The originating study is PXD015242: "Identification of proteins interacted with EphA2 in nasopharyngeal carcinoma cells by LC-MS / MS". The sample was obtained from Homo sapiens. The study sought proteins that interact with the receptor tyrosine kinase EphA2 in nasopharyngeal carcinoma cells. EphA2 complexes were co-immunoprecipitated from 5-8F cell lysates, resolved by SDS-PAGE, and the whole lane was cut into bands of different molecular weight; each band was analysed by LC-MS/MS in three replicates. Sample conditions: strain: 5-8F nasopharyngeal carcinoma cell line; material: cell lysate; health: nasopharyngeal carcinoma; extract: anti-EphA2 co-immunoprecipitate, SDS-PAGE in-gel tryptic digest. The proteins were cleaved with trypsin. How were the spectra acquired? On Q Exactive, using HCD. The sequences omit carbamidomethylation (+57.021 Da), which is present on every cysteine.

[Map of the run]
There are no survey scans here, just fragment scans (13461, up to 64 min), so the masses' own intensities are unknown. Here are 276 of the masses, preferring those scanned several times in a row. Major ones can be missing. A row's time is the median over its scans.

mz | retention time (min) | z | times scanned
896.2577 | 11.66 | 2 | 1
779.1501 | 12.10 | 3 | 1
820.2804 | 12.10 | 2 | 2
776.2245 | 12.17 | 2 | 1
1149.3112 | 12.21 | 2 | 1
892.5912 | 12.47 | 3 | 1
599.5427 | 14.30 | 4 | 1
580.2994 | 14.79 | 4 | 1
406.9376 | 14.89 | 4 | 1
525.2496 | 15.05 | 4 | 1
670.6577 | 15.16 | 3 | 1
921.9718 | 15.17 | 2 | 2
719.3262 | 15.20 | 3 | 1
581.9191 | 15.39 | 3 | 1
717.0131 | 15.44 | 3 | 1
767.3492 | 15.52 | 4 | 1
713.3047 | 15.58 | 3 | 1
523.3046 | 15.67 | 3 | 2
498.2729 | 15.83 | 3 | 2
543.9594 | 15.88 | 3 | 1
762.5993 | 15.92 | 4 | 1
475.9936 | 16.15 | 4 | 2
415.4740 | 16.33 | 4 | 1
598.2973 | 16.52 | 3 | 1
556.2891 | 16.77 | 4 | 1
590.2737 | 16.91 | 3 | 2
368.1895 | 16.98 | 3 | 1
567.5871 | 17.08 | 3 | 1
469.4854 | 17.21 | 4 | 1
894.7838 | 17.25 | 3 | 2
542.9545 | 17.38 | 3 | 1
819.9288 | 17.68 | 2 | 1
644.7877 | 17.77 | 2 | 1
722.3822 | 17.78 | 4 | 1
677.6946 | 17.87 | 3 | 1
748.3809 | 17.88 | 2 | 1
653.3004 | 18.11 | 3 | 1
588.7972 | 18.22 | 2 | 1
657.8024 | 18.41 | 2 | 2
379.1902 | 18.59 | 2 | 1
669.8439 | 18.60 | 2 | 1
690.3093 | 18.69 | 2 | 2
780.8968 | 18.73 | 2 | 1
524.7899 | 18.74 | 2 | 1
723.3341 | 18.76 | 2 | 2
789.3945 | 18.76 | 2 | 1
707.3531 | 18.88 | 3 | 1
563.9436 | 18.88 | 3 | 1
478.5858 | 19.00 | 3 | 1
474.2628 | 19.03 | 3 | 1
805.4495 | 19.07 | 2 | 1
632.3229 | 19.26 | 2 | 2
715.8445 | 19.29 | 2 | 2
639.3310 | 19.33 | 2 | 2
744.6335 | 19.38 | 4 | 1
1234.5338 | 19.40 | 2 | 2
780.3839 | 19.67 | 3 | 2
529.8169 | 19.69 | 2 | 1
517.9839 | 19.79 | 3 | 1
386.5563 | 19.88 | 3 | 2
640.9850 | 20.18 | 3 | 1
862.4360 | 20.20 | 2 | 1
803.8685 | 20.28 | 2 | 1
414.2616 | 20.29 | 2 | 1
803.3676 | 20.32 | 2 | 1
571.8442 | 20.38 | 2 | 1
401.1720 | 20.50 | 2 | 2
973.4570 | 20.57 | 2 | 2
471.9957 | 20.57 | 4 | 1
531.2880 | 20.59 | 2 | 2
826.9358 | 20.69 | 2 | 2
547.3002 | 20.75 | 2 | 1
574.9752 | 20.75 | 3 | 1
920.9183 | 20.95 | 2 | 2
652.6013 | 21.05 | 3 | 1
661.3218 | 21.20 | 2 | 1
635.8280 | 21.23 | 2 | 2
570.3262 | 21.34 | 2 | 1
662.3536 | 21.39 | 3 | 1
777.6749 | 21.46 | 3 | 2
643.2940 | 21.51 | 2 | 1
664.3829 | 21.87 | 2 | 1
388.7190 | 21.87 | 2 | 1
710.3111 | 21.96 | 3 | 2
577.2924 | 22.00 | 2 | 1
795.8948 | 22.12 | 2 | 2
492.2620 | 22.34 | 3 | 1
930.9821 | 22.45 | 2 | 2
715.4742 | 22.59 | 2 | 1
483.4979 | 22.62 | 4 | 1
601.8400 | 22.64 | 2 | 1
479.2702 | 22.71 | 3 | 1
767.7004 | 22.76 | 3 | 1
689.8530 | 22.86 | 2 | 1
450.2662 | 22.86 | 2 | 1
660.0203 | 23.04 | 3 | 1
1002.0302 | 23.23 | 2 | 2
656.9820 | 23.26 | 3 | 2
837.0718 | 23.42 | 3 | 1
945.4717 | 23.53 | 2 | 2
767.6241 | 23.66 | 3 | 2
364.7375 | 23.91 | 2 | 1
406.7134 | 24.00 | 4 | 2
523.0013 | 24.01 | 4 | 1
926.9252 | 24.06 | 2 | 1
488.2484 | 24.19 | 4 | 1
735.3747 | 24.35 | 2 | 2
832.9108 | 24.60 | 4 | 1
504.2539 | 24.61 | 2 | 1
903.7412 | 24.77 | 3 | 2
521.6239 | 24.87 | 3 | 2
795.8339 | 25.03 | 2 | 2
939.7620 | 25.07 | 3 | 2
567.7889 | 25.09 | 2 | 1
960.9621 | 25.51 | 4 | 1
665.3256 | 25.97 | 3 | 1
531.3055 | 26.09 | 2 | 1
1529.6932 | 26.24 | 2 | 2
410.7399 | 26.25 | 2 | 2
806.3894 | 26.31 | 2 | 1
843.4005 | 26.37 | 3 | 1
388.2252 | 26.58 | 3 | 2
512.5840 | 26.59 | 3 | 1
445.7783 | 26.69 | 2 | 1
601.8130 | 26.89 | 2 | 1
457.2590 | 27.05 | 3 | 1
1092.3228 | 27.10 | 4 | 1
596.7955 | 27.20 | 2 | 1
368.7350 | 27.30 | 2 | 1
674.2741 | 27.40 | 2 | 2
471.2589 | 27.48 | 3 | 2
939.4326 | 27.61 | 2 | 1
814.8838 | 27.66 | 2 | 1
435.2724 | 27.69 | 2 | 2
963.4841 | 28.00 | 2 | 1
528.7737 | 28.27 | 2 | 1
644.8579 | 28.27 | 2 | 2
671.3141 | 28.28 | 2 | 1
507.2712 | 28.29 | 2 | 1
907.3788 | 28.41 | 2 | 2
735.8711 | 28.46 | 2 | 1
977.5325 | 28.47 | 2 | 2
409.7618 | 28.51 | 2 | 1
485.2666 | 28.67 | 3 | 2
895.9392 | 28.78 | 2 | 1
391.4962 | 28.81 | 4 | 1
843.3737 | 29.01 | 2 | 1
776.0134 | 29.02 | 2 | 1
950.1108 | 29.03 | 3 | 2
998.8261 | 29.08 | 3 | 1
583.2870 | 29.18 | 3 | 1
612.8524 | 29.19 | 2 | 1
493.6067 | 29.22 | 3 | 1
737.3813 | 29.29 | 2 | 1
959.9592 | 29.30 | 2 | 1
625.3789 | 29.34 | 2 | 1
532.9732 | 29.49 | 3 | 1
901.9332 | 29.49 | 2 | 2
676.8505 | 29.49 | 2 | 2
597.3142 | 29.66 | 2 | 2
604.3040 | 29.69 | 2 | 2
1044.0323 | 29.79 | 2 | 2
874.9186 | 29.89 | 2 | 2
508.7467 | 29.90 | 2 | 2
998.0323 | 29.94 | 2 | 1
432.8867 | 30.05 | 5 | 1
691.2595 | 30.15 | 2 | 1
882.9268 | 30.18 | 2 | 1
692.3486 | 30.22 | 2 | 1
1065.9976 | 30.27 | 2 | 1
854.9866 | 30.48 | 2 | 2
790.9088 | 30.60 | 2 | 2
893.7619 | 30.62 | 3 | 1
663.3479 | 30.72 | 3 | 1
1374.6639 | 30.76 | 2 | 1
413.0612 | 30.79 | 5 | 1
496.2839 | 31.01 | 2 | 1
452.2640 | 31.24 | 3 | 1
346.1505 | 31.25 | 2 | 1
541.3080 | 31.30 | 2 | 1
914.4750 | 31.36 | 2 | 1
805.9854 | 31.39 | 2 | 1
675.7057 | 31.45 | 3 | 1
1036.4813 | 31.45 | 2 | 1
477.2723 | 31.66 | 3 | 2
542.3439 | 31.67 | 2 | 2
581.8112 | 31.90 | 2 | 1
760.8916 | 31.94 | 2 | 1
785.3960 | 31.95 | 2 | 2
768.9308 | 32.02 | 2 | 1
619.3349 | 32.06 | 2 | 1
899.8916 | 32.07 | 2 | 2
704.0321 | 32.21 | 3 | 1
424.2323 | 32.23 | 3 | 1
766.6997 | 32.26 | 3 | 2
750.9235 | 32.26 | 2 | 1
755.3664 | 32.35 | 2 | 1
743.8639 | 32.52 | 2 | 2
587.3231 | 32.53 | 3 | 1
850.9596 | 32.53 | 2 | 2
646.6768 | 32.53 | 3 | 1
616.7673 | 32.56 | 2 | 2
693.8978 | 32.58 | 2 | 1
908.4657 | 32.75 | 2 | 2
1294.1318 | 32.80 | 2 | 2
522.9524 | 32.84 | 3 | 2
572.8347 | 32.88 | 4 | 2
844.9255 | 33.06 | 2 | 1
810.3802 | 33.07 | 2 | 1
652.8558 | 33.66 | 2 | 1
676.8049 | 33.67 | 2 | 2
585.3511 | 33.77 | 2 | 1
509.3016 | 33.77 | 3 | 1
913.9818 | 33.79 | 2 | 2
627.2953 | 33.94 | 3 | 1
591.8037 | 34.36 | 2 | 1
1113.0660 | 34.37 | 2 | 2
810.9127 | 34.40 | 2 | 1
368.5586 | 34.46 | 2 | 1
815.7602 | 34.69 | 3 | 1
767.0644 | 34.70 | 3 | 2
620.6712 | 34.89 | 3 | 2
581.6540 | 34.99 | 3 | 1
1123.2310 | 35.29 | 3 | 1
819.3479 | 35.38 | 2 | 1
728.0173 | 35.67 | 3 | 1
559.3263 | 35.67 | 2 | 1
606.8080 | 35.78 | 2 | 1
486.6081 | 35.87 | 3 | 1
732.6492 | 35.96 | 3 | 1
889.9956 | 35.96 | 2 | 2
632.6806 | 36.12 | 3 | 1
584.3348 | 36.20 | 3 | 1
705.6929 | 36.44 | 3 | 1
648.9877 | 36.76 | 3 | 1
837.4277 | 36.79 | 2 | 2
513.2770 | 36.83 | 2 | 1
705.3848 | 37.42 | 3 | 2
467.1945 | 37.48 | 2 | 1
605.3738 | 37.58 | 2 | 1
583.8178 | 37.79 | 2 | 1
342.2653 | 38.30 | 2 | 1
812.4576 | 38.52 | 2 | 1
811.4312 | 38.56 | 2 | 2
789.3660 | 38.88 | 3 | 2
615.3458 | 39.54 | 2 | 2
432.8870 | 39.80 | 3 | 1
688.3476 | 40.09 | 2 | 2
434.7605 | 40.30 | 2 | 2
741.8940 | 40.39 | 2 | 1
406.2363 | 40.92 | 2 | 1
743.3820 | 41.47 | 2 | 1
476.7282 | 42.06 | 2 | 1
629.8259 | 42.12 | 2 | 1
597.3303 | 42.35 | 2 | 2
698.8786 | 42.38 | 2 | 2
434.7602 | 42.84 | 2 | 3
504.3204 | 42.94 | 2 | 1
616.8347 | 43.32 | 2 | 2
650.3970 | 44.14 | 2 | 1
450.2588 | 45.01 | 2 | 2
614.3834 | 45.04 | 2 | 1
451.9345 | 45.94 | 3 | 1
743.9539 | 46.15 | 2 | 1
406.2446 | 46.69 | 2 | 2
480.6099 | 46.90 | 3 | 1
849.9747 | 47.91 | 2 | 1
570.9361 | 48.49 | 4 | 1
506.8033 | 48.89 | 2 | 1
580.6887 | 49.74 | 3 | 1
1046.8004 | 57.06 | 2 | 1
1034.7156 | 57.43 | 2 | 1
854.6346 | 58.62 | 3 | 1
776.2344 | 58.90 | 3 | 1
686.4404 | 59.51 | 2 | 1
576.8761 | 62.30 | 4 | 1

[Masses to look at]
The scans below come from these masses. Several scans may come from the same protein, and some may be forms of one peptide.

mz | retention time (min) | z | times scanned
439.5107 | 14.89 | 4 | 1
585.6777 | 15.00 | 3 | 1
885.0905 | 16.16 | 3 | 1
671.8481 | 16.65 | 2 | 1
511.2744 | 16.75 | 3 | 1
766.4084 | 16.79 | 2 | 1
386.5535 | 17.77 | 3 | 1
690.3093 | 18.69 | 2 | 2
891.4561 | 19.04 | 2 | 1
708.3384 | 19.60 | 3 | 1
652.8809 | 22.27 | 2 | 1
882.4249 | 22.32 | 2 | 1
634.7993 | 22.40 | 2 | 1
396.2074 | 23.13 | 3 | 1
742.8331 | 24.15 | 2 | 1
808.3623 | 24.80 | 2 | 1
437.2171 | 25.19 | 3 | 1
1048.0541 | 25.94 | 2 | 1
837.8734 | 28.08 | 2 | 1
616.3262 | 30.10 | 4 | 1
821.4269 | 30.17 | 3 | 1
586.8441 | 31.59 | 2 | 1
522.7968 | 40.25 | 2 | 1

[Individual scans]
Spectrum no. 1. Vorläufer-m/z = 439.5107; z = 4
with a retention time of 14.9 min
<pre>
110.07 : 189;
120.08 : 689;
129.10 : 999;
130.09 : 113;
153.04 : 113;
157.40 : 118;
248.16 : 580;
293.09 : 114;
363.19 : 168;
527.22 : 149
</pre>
Interpreted peaks:
248.16: y2 +TK
363.19: y3 +D
129.10: b2++ +KK
130.09: y1-NH3
110.07: imm. H
120.08: imm. F
Candidate: KKPVSKHELVFVDTK, tentative

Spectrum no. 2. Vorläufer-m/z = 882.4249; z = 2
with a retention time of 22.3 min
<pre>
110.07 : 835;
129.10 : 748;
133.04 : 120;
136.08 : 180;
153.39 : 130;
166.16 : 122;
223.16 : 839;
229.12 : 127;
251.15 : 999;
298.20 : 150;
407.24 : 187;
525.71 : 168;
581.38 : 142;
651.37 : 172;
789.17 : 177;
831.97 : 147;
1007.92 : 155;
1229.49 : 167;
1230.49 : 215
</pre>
Interpreted peaks:
1229.49: y9
251.15: b2 +HL
407.24: b4 +GV
129.10: y1-H2O
223.16: a2
110.07: imm. H
133.04: imm. C(cam)
1230.49: y9 isotope
Candidate: HLGVKPFQCQFCDK, tentative

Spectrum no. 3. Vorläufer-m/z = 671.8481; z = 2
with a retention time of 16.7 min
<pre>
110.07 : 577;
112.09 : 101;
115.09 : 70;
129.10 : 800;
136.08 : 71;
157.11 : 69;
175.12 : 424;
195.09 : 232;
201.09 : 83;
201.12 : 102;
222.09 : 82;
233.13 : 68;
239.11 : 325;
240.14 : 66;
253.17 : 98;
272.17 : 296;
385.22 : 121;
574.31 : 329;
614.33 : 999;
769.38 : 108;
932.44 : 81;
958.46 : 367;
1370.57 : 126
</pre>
Interpreted peaks:
175.12: y1 +R
574.31: y4 +YHV
958.46: y8
614.33: y10++ +LR
385.22: b3 +DLR
769.38: b7
932.44: b8 +Y
157.11: y1-H2O
201.12: a2
110.07: imm. H
112.09: imm. R-NH3
136.08: imm. Y
Candidate: DLRPATDYHVR, confident

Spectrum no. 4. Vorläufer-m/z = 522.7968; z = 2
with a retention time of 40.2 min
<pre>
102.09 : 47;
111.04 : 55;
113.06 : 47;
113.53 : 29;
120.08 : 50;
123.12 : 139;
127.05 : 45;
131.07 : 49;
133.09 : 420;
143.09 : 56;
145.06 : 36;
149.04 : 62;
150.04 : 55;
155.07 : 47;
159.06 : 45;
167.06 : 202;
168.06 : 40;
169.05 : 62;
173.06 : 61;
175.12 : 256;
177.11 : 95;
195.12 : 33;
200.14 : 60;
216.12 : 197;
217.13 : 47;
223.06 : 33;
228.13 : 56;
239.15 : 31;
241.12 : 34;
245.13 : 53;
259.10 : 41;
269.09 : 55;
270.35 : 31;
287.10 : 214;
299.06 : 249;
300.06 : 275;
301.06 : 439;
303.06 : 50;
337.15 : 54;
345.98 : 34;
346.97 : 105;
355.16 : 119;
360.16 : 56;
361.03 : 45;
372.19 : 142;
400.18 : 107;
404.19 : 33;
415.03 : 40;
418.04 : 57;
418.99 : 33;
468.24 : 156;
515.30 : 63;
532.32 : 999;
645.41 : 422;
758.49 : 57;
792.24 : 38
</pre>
Interpreted peaks:
175.12: y1 +R
532.32: y4 +PFL
645.41: y5 +L
758.49: y6 +L
173.06: b2 +GD
287.10: b3 +N
400.18: b4 +L
515.30: y4-NH3
269.09: b3-H2O
145.06: a2
259.10: a3
372.19: a4
120.08: imm. F
Candidate: GDNLLPFLR, confident

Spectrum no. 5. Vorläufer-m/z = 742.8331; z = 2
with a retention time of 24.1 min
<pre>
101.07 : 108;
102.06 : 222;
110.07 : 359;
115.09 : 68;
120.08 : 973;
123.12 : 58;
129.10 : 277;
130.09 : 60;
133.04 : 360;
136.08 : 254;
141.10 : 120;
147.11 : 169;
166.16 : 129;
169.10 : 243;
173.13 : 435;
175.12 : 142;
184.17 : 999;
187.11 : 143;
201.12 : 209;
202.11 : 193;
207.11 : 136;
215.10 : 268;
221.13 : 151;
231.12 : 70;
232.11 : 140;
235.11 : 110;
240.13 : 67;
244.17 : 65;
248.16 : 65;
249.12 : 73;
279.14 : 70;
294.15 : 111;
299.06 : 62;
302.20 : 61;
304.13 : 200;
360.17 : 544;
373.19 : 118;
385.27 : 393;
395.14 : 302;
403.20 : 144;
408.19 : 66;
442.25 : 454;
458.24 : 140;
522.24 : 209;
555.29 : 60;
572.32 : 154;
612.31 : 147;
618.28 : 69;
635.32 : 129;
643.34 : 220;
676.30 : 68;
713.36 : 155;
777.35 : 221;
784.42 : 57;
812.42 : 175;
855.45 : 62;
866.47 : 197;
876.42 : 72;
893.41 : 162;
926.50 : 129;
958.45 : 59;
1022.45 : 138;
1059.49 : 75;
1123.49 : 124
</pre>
Interpreted peaks:
147.11: y1 +K
294.15: y2 +M[Oxidation]
408.19: y3 +N
522.24: y4 +N
635.32: y5 +I
893.41: y7 +EE
1022.45: y8 +E
1123.49: y9 +T
215.10: b2 +VD
129.10: y1-H2O
130.09: y1-NH3
458.24: y4-CH4SO
958.45: y8-CH4SO
1059.49: y9-CH4SO
187.11: a2
102.06: imm. E
120.08: imm. F
Candidate: VDFTEEEINNM[Oxidation]K, confident

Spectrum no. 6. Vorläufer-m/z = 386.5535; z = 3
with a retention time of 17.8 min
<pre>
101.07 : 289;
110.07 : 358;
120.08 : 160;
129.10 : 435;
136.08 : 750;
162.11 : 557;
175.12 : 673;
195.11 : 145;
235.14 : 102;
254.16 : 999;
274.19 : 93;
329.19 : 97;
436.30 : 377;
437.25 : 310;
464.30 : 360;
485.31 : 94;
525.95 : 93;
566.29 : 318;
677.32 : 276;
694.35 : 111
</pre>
Interpreted peaks:
175.12: y1 +R
274.19: y2 +V
437.25: y3 +Y
566.29: y4 +E
694.35: y5 +Q
254.16: b2 +RP
464.30: b4 +PL
677.32: y5-NH3
436.30: a4
195.11: PP internal
101.07: imm. Q
136.08: imm. Y
Candidate: RPPLQEYVR, confident

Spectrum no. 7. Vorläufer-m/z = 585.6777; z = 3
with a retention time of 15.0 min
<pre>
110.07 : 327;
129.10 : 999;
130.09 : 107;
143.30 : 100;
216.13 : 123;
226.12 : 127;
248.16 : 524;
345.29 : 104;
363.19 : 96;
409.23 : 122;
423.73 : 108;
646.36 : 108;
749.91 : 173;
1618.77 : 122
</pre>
Interpreted peaks:
248.16: y2 +TK
363.19: y3 +D
749.91: y13++
129.10: b2++ +KK
130.09: y1-NH3
216.13: SK internal
110.07: imm. H
Candidate: KKPVSKHELVFVDTK, tentative

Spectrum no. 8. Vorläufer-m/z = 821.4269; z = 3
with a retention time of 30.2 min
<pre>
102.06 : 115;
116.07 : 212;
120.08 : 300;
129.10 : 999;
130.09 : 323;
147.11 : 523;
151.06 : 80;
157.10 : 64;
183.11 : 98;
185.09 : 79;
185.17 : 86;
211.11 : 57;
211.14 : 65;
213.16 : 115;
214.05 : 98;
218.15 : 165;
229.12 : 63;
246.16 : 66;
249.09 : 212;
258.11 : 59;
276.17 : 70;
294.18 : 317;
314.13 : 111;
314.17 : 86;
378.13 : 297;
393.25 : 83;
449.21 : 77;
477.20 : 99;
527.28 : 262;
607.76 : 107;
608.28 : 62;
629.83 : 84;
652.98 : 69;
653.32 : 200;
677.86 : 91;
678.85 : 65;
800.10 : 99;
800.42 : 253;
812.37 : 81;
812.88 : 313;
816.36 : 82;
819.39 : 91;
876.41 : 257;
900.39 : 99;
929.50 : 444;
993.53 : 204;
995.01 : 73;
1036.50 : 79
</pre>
Interpreted peaks:
147.11: y1 +K
294.18: y2 +F
393.25: y3 +V
929.50: y15++
249.09: b2 +TM[Oxidation]
378.13: b3 +E
477.20: b4 +V
129.10: y1-H2O
130.09: y1-NH3
276.17: y2-H2O
185.09: b2-CH4SO
314.13: b3-CH4SO
449.21: a4
800.10: parent-CH4SO+++
102.06: imm. E
120.08: imm. F
Candidate: TM[Oxidation]EVKPCPFRPYHSPLLVFK, fairly confident

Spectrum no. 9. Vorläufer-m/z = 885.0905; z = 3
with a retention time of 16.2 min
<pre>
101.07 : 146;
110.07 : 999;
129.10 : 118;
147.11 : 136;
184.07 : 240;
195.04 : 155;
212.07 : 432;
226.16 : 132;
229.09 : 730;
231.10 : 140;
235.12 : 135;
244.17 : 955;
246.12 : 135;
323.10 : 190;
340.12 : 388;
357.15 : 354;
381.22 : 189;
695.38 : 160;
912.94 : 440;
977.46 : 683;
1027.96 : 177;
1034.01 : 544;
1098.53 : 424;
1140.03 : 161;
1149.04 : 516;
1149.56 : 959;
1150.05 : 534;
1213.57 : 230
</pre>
Interpreted peaks:
147.11: y1 +K
244.17: y2 +P
381.22: y3 +H
695.38: y6 +SNI
912.94: y16++
977.46: y17++ +E
1034.01: y18++ +L
1098.53: y19++ +E
1149.04: y20++ +T
229.09: b2 +NN
357.15: b3 +Q
129.10: y1-H2O
226.16: y2-H2O
1140.03: y20-H2O++
212.07: b2-NH3
340.12: b3-NH3
231.10: TE internal
235.12: HP internal
101.07: imm. Q
110.07: imm. H
Candidate: NNQTELETSNNRENNTVSNIHPK, fairly confident

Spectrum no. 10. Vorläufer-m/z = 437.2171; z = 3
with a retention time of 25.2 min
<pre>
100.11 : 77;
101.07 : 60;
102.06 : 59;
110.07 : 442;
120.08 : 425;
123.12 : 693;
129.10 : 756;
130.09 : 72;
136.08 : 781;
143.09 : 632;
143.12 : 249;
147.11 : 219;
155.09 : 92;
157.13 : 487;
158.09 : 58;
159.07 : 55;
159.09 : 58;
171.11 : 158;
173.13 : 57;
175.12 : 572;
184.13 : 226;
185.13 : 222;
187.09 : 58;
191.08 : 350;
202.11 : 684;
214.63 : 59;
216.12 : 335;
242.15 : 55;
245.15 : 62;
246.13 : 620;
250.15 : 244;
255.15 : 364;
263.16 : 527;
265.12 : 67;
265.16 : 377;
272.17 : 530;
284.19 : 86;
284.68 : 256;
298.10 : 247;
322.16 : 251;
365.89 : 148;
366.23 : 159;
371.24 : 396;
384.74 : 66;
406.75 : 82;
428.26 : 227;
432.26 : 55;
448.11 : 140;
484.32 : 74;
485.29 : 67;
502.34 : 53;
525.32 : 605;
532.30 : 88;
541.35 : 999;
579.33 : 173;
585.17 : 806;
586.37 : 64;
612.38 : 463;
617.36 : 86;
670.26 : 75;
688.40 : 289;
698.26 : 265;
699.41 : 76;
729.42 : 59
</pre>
Interpreted peaks:
175.12: y1 +R
272.17: y2 +P
371.24: y3 +V
484.32: y4 +L
541.35: y5 +G
612.38: y6 +A
298.10: b2 +HC
585.17: b5 +GDD
698.26: b6 +I
158.09: y1-NH3
255.15: y2-NH3
670.26: a6
242.15: IAG internal
448.11: CGDD internal
110.07: imm. H
Candidate: HCGDDIAGLVPR, confident

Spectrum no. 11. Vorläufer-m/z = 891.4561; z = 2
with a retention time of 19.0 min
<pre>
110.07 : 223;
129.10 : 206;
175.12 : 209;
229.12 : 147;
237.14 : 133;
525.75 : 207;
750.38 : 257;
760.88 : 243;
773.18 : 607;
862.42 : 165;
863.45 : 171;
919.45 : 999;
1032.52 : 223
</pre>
Interpreted peaks:
175.12: y1 +R
862.42: y8
919.45: y9 +G
1032.52: y10 +L
229.12: b2 +DL
750.38: b7
863.45: b8 +L
110.07: imm. H
Candidate: DLIEAAHLGPGGTHHTR, fairly confident

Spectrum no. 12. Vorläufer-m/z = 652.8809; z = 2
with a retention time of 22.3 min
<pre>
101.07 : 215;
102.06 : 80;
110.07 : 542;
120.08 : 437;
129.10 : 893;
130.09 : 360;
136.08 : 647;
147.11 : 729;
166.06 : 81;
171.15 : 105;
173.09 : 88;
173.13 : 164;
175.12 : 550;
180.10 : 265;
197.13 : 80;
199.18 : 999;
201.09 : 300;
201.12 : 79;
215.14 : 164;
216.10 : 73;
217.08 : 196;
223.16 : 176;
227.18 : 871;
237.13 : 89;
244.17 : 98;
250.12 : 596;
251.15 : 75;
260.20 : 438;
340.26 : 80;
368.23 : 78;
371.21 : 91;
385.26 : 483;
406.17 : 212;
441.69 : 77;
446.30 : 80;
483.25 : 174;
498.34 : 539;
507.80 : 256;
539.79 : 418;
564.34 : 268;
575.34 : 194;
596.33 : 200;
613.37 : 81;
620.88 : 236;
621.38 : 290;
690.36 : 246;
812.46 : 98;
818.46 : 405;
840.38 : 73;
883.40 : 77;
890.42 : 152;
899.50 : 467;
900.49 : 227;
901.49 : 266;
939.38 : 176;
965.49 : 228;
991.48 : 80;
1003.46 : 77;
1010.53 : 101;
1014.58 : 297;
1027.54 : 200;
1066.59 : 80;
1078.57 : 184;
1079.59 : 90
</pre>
Interpreted peaks:
147.11: y1 +K
260.20: y2 +L
446.30: y4 +SV
575.34: y5 +E
690.36: y6 +D
818.46: y7 +K
965.49: y8 +M[Oxidation]
483.25: y8++
1078.57: y9 +L
539.79: y9++
596.33: y10++ +L
227.18: b2 +IL
340.26: b3 +L
129.10: y1-H2O
130.09: y1-NH3
901.49: y8-CH4SO
1014.58: y9-CH4SO
507.80: y9-CH4SO++
564.34: y10-CH4SO++
1027.54: b9-H2O
199.18: a2
620.88: parent-CH4SO++
102.06: imm. E
621.38: parent-CH4SO++ isotope
Candidate: ILLM[Oxidation]KDESVLK, confident

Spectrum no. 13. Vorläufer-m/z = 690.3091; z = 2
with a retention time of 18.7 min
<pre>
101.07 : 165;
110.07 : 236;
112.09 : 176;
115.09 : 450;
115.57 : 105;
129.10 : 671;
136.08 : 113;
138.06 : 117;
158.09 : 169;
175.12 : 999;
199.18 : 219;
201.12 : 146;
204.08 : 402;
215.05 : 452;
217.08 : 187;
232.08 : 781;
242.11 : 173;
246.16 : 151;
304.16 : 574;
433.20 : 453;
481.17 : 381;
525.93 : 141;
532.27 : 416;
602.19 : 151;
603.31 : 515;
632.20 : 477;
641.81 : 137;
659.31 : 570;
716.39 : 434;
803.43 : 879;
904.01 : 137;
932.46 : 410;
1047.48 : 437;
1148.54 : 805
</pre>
Interpreted peaks:
175.12: y1 +R
304.16: y2 +E
433.20: y3 +E
532.27: y4 +V
603.31: y5 +A
716.39: y6 +L
803.43: y7 +S
932.46: y8 +E
1047.48: y9 +D
1148.54: y10 +T
232.08: b2 +AC
158.09: y1-NH3
204.08: a2
201.12: SL internal
217.08: TD internal
112.09: imm. R-NH3
Candidate: ACTDESLAVEER, confident

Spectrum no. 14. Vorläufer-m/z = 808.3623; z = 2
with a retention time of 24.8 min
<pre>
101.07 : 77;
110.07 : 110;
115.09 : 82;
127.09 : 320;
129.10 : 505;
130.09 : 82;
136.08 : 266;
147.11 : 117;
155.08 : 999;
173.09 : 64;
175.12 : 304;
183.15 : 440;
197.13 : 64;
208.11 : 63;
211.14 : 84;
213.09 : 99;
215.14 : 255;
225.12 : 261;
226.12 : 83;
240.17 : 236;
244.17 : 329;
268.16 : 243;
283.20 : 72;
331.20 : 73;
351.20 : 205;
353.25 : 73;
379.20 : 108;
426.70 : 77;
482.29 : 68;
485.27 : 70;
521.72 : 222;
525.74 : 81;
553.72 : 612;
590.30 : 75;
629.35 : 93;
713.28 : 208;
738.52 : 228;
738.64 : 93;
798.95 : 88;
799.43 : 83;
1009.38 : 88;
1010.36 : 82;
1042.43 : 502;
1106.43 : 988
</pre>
Interpreted peaks:
147.11: y1 +K
244.17: y2 +P
331.20: y3 +S
1009.38: y9
1106.43: y10 +P
553.72: y10++
129.10: y1-H2O
130.09: y1-NH3
1042.43: y10-CH4SO
521.72: y10-CH4SO++
225.12: b2-H2O
379.20: b4-H2O
215.14: a2
268.16: LGP internal
Candidate: ELGPLPDDDDM[Oxidation]ASPK, fairly confident

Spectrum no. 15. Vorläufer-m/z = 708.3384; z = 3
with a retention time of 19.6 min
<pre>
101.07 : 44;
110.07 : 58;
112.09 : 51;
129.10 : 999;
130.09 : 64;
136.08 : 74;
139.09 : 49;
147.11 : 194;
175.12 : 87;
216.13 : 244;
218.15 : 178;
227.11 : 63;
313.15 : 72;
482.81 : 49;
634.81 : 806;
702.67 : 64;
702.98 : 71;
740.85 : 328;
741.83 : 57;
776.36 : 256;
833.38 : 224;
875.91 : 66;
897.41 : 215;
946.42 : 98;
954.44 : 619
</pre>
Interpreted peaks:
175.12: y1 +R
634.81: y10++
740.85: y12++ +PD
776.36: y13++ +A
833.38: y14++ +N
897.41: y15++ +Q
954.44: y16++ +N
216.13: b2 +SK
313.15: b3-NH3
702.67: parent-NH3+++
101.07: imm. Q
112.09: imm. R-NH3
Candidate: SKNQNAPDSRPEENFFSR, fairly confident

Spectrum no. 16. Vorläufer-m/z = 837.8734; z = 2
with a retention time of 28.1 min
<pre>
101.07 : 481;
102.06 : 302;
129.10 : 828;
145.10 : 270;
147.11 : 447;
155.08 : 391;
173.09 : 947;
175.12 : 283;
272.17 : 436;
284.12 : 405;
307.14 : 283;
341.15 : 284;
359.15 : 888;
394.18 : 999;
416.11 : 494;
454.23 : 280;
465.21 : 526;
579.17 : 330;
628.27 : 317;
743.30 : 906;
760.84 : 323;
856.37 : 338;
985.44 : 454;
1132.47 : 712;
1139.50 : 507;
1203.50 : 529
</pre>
Interpreted peaks:
147.11: y1 +K
307.14: y2 +C
394.18: y3 +S
465.21: y4 +A
628.27: y5 +Y
743.30: y6 +D
856.37: y7 +I
985.44: y8 +E
1132.47: y9 +M[Oxidation]
1203.50: y10 +A
173.09: b2 +AT
359.15: b4 +EG
129.10: y1-H2O
1139.50: y10-CH4SO
155.08: b2-H2O
284.12: b3-H2O
341.15: b4-H2O
454.23: b5-H2O
145.10: a2
102.06: imm. E
Candidate: ATEGIAM[Oxidation]EIDYASCK, confident

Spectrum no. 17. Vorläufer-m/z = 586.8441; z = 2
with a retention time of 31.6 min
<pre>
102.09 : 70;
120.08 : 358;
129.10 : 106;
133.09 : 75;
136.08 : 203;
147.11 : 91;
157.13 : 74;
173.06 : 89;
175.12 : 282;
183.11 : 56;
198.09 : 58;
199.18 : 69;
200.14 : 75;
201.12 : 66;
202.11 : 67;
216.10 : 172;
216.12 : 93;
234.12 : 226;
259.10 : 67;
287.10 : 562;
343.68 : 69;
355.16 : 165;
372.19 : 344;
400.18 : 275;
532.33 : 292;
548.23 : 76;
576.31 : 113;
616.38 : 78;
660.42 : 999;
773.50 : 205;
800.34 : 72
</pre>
Compared with scan 4, this peptide measures about 128.09 Da heavier. Recurring here: that scan's b2, b3 and b4. Moved by the same mass: that scan's y4 to 660.42 (y5 here).
Interpreted peaks:
147.11: y1 +K
660.42: y5
173.06: b2 +GD
287.10: b3 +N
400.18: b4 +L
129.10: y1-H2O
259.10: a3
372.19: a4
120.08: imm. F
Candidate: GDNLLPFLRK, confident

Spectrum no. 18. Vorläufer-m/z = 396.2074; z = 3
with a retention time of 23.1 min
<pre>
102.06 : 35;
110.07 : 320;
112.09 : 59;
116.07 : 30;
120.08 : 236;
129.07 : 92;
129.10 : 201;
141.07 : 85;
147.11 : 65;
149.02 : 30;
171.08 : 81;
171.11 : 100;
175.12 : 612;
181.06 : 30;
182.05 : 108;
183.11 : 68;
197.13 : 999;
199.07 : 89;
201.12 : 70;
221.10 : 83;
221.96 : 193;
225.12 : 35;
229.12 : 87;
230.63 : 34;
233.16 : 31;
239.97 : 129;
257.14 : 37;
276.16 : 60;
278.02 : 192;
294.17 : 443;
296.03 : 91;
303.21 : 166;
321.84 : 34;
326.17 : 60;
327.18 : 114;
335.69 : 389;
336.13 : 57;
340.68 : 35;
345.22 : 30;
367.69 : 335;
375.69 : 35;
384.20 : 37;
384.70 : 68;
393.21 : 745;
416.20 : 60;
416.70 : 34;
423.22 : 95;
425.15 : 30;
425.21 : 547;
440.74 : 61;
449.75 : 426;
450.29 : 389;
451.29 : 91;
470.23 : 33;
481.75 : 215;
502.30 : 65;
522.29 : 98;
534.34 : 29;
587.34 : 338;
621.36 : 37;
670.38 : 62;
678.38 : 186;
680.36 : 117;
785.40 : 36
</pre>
Interpreted peaks:
175.12: y1 +R
303.21: y2 +K
587.34: y4 +HF
294.17: y4++
367.69: y5++ +M[Oxidation]
425.21: y6++ +D
481.75: y7++ +L
225.12: b2 +[Gln->pyro-Glu]-QL
670.38: y5-CH4SO
335.69: y5-CH4SO++
785.40: y6-CH4SO
393.21: y6-CH4SO++
416.20: y6-H2O++
416.70: y6-NH3++
449.75: y7-CH4SO++
197.13: a2
201.12: LD-CO internal
229.12: LD internal
110.07: imm. H
112.09: imm. R-NH3
120.08: imm. F
Candidate: [Gln->pyro-Glu]-QLLDM[Oxidation]HFKR, confident

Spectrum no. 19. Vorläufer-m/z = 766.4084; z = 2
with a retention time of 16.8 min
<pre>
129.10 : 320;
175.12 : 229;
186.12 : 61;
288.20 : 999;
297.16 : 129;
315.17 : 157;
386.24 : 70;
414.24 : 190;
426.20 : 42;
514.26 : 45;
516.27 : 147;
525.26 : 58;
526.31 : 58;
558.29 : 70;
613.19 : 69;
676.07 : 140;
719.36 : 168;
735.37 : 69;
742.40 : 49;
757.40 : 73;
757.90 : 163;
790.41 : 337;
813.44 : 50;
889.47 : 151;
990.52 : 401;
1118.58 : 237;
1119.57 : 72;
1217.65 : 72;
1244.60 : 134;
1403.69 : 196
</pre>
Interpreted peaks:
175.12: y1 +R
288.20: y2 +L
719.36: y6
790.41: y7 +A
889.47: y8 +V
990.52: y9 +T
1118.58: y10 +Q
1217.65: y11 +V
1403.69: y13 +GE
186.12: b2 +KG
315.17: b3 +E
414.24: b4 +V
742.40: b7 +QTV
813.44: b8 +A
1244.60: b12
514.26: y4-NH3
297.16: b3-H2O
525.26: b5-NH3
386.24: a4
757.40: parent-H2O++
757.90: parent-NH3++
Candidate: KGEVQTVASTQDLR, confident

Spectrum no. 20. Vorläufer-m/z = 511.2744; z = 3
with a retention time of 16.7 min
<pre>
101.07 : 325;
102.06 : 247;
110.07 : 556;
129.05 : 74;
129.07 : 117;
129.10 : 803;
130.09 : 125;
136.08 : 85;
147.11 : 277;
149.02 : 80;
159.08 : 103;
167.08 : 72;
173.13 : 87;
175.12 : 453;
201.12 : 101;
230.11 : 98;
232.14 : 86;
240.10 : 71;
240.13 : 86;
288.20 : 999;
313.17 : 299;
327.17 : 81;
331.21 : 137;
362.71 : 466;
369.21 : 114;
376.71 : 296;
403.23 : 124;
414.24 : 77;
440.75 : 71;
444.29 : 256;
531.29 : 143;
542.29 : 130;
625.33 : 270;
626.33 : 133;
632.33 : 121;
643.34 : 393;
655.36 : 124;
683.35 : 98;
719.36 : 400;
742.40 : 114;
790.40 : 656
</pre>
Same neutral mass as scan 19, in a different charge state and at about the same time. Recurring here: scan 19's b4, b7, y1, y2, y6 and y7.
Interpreted peaks:
175.12: y1 +R
288.20: y2 +L
403.23: y3 +D
531.29: y4 +Q
632.33: y5 +T
719.36: y6 +S
790.40: y7 +A
414.24: b4
542.29: b5 +Q
643.34: b6 +T
742.40: b7 +V
625.33: b6-H2O
313.17: b6-H2O++
159.08: AS internal
173.13: TV-CO internal
201.12: TV internal
230.11: QT internal
101.07: imm. Q
102.06: imm. E
Candidate: KGEVQTVASTQDLR, confident

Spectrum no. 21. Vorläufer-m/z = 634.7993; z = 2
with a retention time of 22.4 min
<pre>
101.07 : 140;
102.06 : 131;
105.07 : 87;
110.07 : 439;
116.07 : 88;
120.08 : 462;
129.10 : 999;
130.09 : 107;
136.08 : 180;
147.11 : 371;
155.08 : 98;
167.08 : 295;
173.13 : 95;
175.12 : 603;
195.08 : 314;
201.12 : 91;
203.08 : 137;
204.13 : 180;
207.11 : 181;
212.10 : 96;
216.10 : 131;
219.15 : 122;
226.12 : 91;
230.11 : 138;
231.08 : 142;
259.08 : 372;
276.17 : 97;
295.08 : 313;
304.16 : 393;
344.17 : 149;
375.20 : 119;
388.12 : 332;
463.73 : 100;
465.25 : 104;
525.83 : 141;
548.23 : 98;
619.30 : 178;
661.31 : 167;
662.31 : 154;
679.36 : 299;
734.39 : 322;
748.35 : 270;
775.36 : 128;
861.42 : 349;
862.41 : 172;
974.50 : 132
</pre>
Interpreted peaks:
175.12: y1 +R
276.17: y2 +T
619.30: y5 +VDE
748.35: y6 +E
861.42: y7 +L
974.50: y8 +I
295.08: b2 +M[Oxidation]M[Oxidation]
231.08: b2-CH4SO
344.17: b3-CH4SO
102.06: imm. E
Candidate: M[Oxidation]M[Oxidation]ILEVDETR, confident

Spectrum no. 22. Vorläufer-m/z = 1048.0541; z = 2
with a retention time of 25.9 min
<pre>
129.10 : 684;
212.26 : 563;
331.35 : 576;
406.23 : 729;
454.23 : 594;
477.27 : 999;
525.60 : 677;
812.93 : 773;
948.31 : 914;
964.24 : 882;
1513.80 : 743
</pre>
Interpreted peaks:
406.23: y4
477.27: y5 +A
1513.80: y14
454.23: b4
129.10: y1-H2O
812.93: y15-NH3++
Candidate: [Gln->pyro-Glu]-QKVDQPLKDQENLVASTAK, tentative

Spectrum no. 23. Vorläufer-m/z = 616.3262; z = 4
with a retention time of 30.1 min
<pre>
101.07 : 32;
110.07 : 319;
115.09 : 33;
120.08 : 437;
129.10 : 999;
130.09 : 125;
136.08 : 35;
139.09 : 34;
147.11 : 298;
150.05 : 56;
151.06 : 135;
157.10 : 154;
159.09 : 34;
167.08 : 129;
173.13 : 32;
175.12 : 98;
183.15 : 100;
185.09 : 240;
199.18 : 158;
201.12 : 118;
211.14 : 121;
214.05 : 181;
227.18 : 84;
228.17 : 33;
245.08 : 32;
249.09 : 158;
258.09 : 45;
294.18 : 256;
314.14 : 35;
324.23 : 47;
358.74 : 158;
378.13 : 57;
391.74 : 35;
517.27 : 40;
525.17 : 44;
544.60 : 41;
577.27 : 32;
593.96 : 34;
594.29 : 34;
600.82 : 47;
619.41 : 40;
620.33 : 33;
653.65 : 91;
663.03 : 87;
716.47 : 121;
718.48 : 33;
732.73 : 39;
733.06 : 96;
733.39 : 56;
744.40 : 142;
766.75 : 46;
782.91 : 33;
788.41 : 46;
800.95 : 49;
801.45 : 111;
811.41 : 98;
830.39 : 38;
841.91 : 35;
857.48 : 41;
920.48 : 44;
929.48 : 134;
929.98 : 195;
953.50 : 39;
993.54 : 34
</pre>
The same neutral mass as scan 8, at another charge and at about the same time. The peaks in common include scan 8's b2, b3, y1, y2 and y15++.
Interpreted peaks:
147.11: y1 +K
294.18: y2 +F
619.41: y5 +LLV
716.47: y6 +P
358.74: y6++
800.95: y13++
929.48: y15++ +PC
993.54: y16++ +K
249.09: b2 +TM[Oxidation]
378.13: b3 +E
830.39: b13++
129.10: y1-H2O
130.09: y1-NH3
920.48: y15-H2O++
185.09: b2-CH4SO
324.23: PLL internal
110.07: imm. H
120.08: imm. F
136.08: imm. Y
929.98: y15++ isotope
Candidate: TM[Oxidation]EVKPCPFRPYHSPLLVFK, confident

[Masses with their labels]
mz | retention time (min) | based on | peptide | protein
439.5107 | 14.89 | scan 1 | KKPVSKHELVFVDTK (uncertain) | ZBTB11, if the peptide is right
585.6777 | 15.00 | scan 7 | KKPVSKHELVFVDTK (uncertain) | ZBTB11, if the peptide is right
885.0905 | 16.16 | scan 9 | NNQTELETSNNRENNTVSNIHPK | ZBTB11
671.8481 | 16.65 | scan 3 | DLRPATDYHVR | FNDC3B
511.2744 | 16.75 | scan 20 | KGEVQTVASTQDLR | ZBTB11
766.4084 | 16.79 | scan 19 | KGEVQTVASTQDLR | ZBTB11
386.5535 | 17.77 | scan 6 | RPPLQEYVR | UPF2
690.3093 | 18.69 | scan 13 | ACTDESLAVEER | ZFC3H1
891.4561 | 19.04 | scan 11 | DLIEAAHLGPGGTHHTR | ZBTB11
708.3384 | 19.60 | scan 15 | SKNQNAPDSRPEENFFSR | UPF2
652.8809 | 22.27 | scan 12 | ILLM[Oxidation]KDESVLK | ZFC3H1
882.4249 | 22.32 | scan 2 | HLGVKPFQCQFCDK (uncertain) | ZBTB11, if the peptide is right
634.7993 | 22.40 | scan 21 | M[Oxidation]M[Oxidation]ILEVDETR | DIAPH3
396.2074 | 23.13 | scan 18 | [Gln->pyro-Glu]-QLLDM[Oxidation]HFKR | CTCF
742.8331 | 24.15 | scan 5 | VDFTEEEINNM[Oxidation]K | IQGAP1
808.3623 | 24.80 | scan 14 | ELGPLPDDDDM[Oxidation]ASPK | PBRM1
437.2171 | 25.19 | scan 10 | HCGDDIAGLVPR | UPF2
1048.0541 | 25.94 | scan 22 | [Gln->pyro-Glu]-QKVDQPLKDQENLVASTAK (uncertain) | ZBTB11, if the peptide is right
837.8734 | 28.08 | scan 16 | ATEGIAM[Oxidation]EIDYASCK | SIN3A
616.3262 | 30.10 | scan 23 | TM[Oxidation]EVKPCPFRPYHSPLLVFK | ZFC3H1
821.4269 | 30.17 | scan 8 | TM[Oxidation]EVKPCPFRPYHSPLLVFK | ZFC3H1
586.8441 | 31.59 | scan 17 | GDNLLPFLRK | ZFC3H1
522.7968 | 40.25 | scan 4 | GDNLLPFLR | ZFC3H1

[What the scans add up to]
- Scans 4, 8, 12, 13, 17 and 23: 5 peptides of Zinc finger C3H1 domain-containing protein (ZFC3H1, O60293). These scans cover residues 838-848, 1135-1154, 1586-1597 and 1686-1695 of its 1989 residues.
- Scans 6, 10 and 15: 3 peptides of Regulator of nonsense transcripts 2 (UPF2, Q9HAU5). These scans cover residues 146-163, 314-325 and 768-776 of its 1272 residues.
- Scans 9, 11, 19 and 20: 3 peptides of Zinc finger and BTB domain-containing protein 11 (ZBTB11, O95625). These scans cover residues 73-89, 321-334 and 418-440 of its 1053 residues. Scans 1, 2, 7 and 22 may belong here too.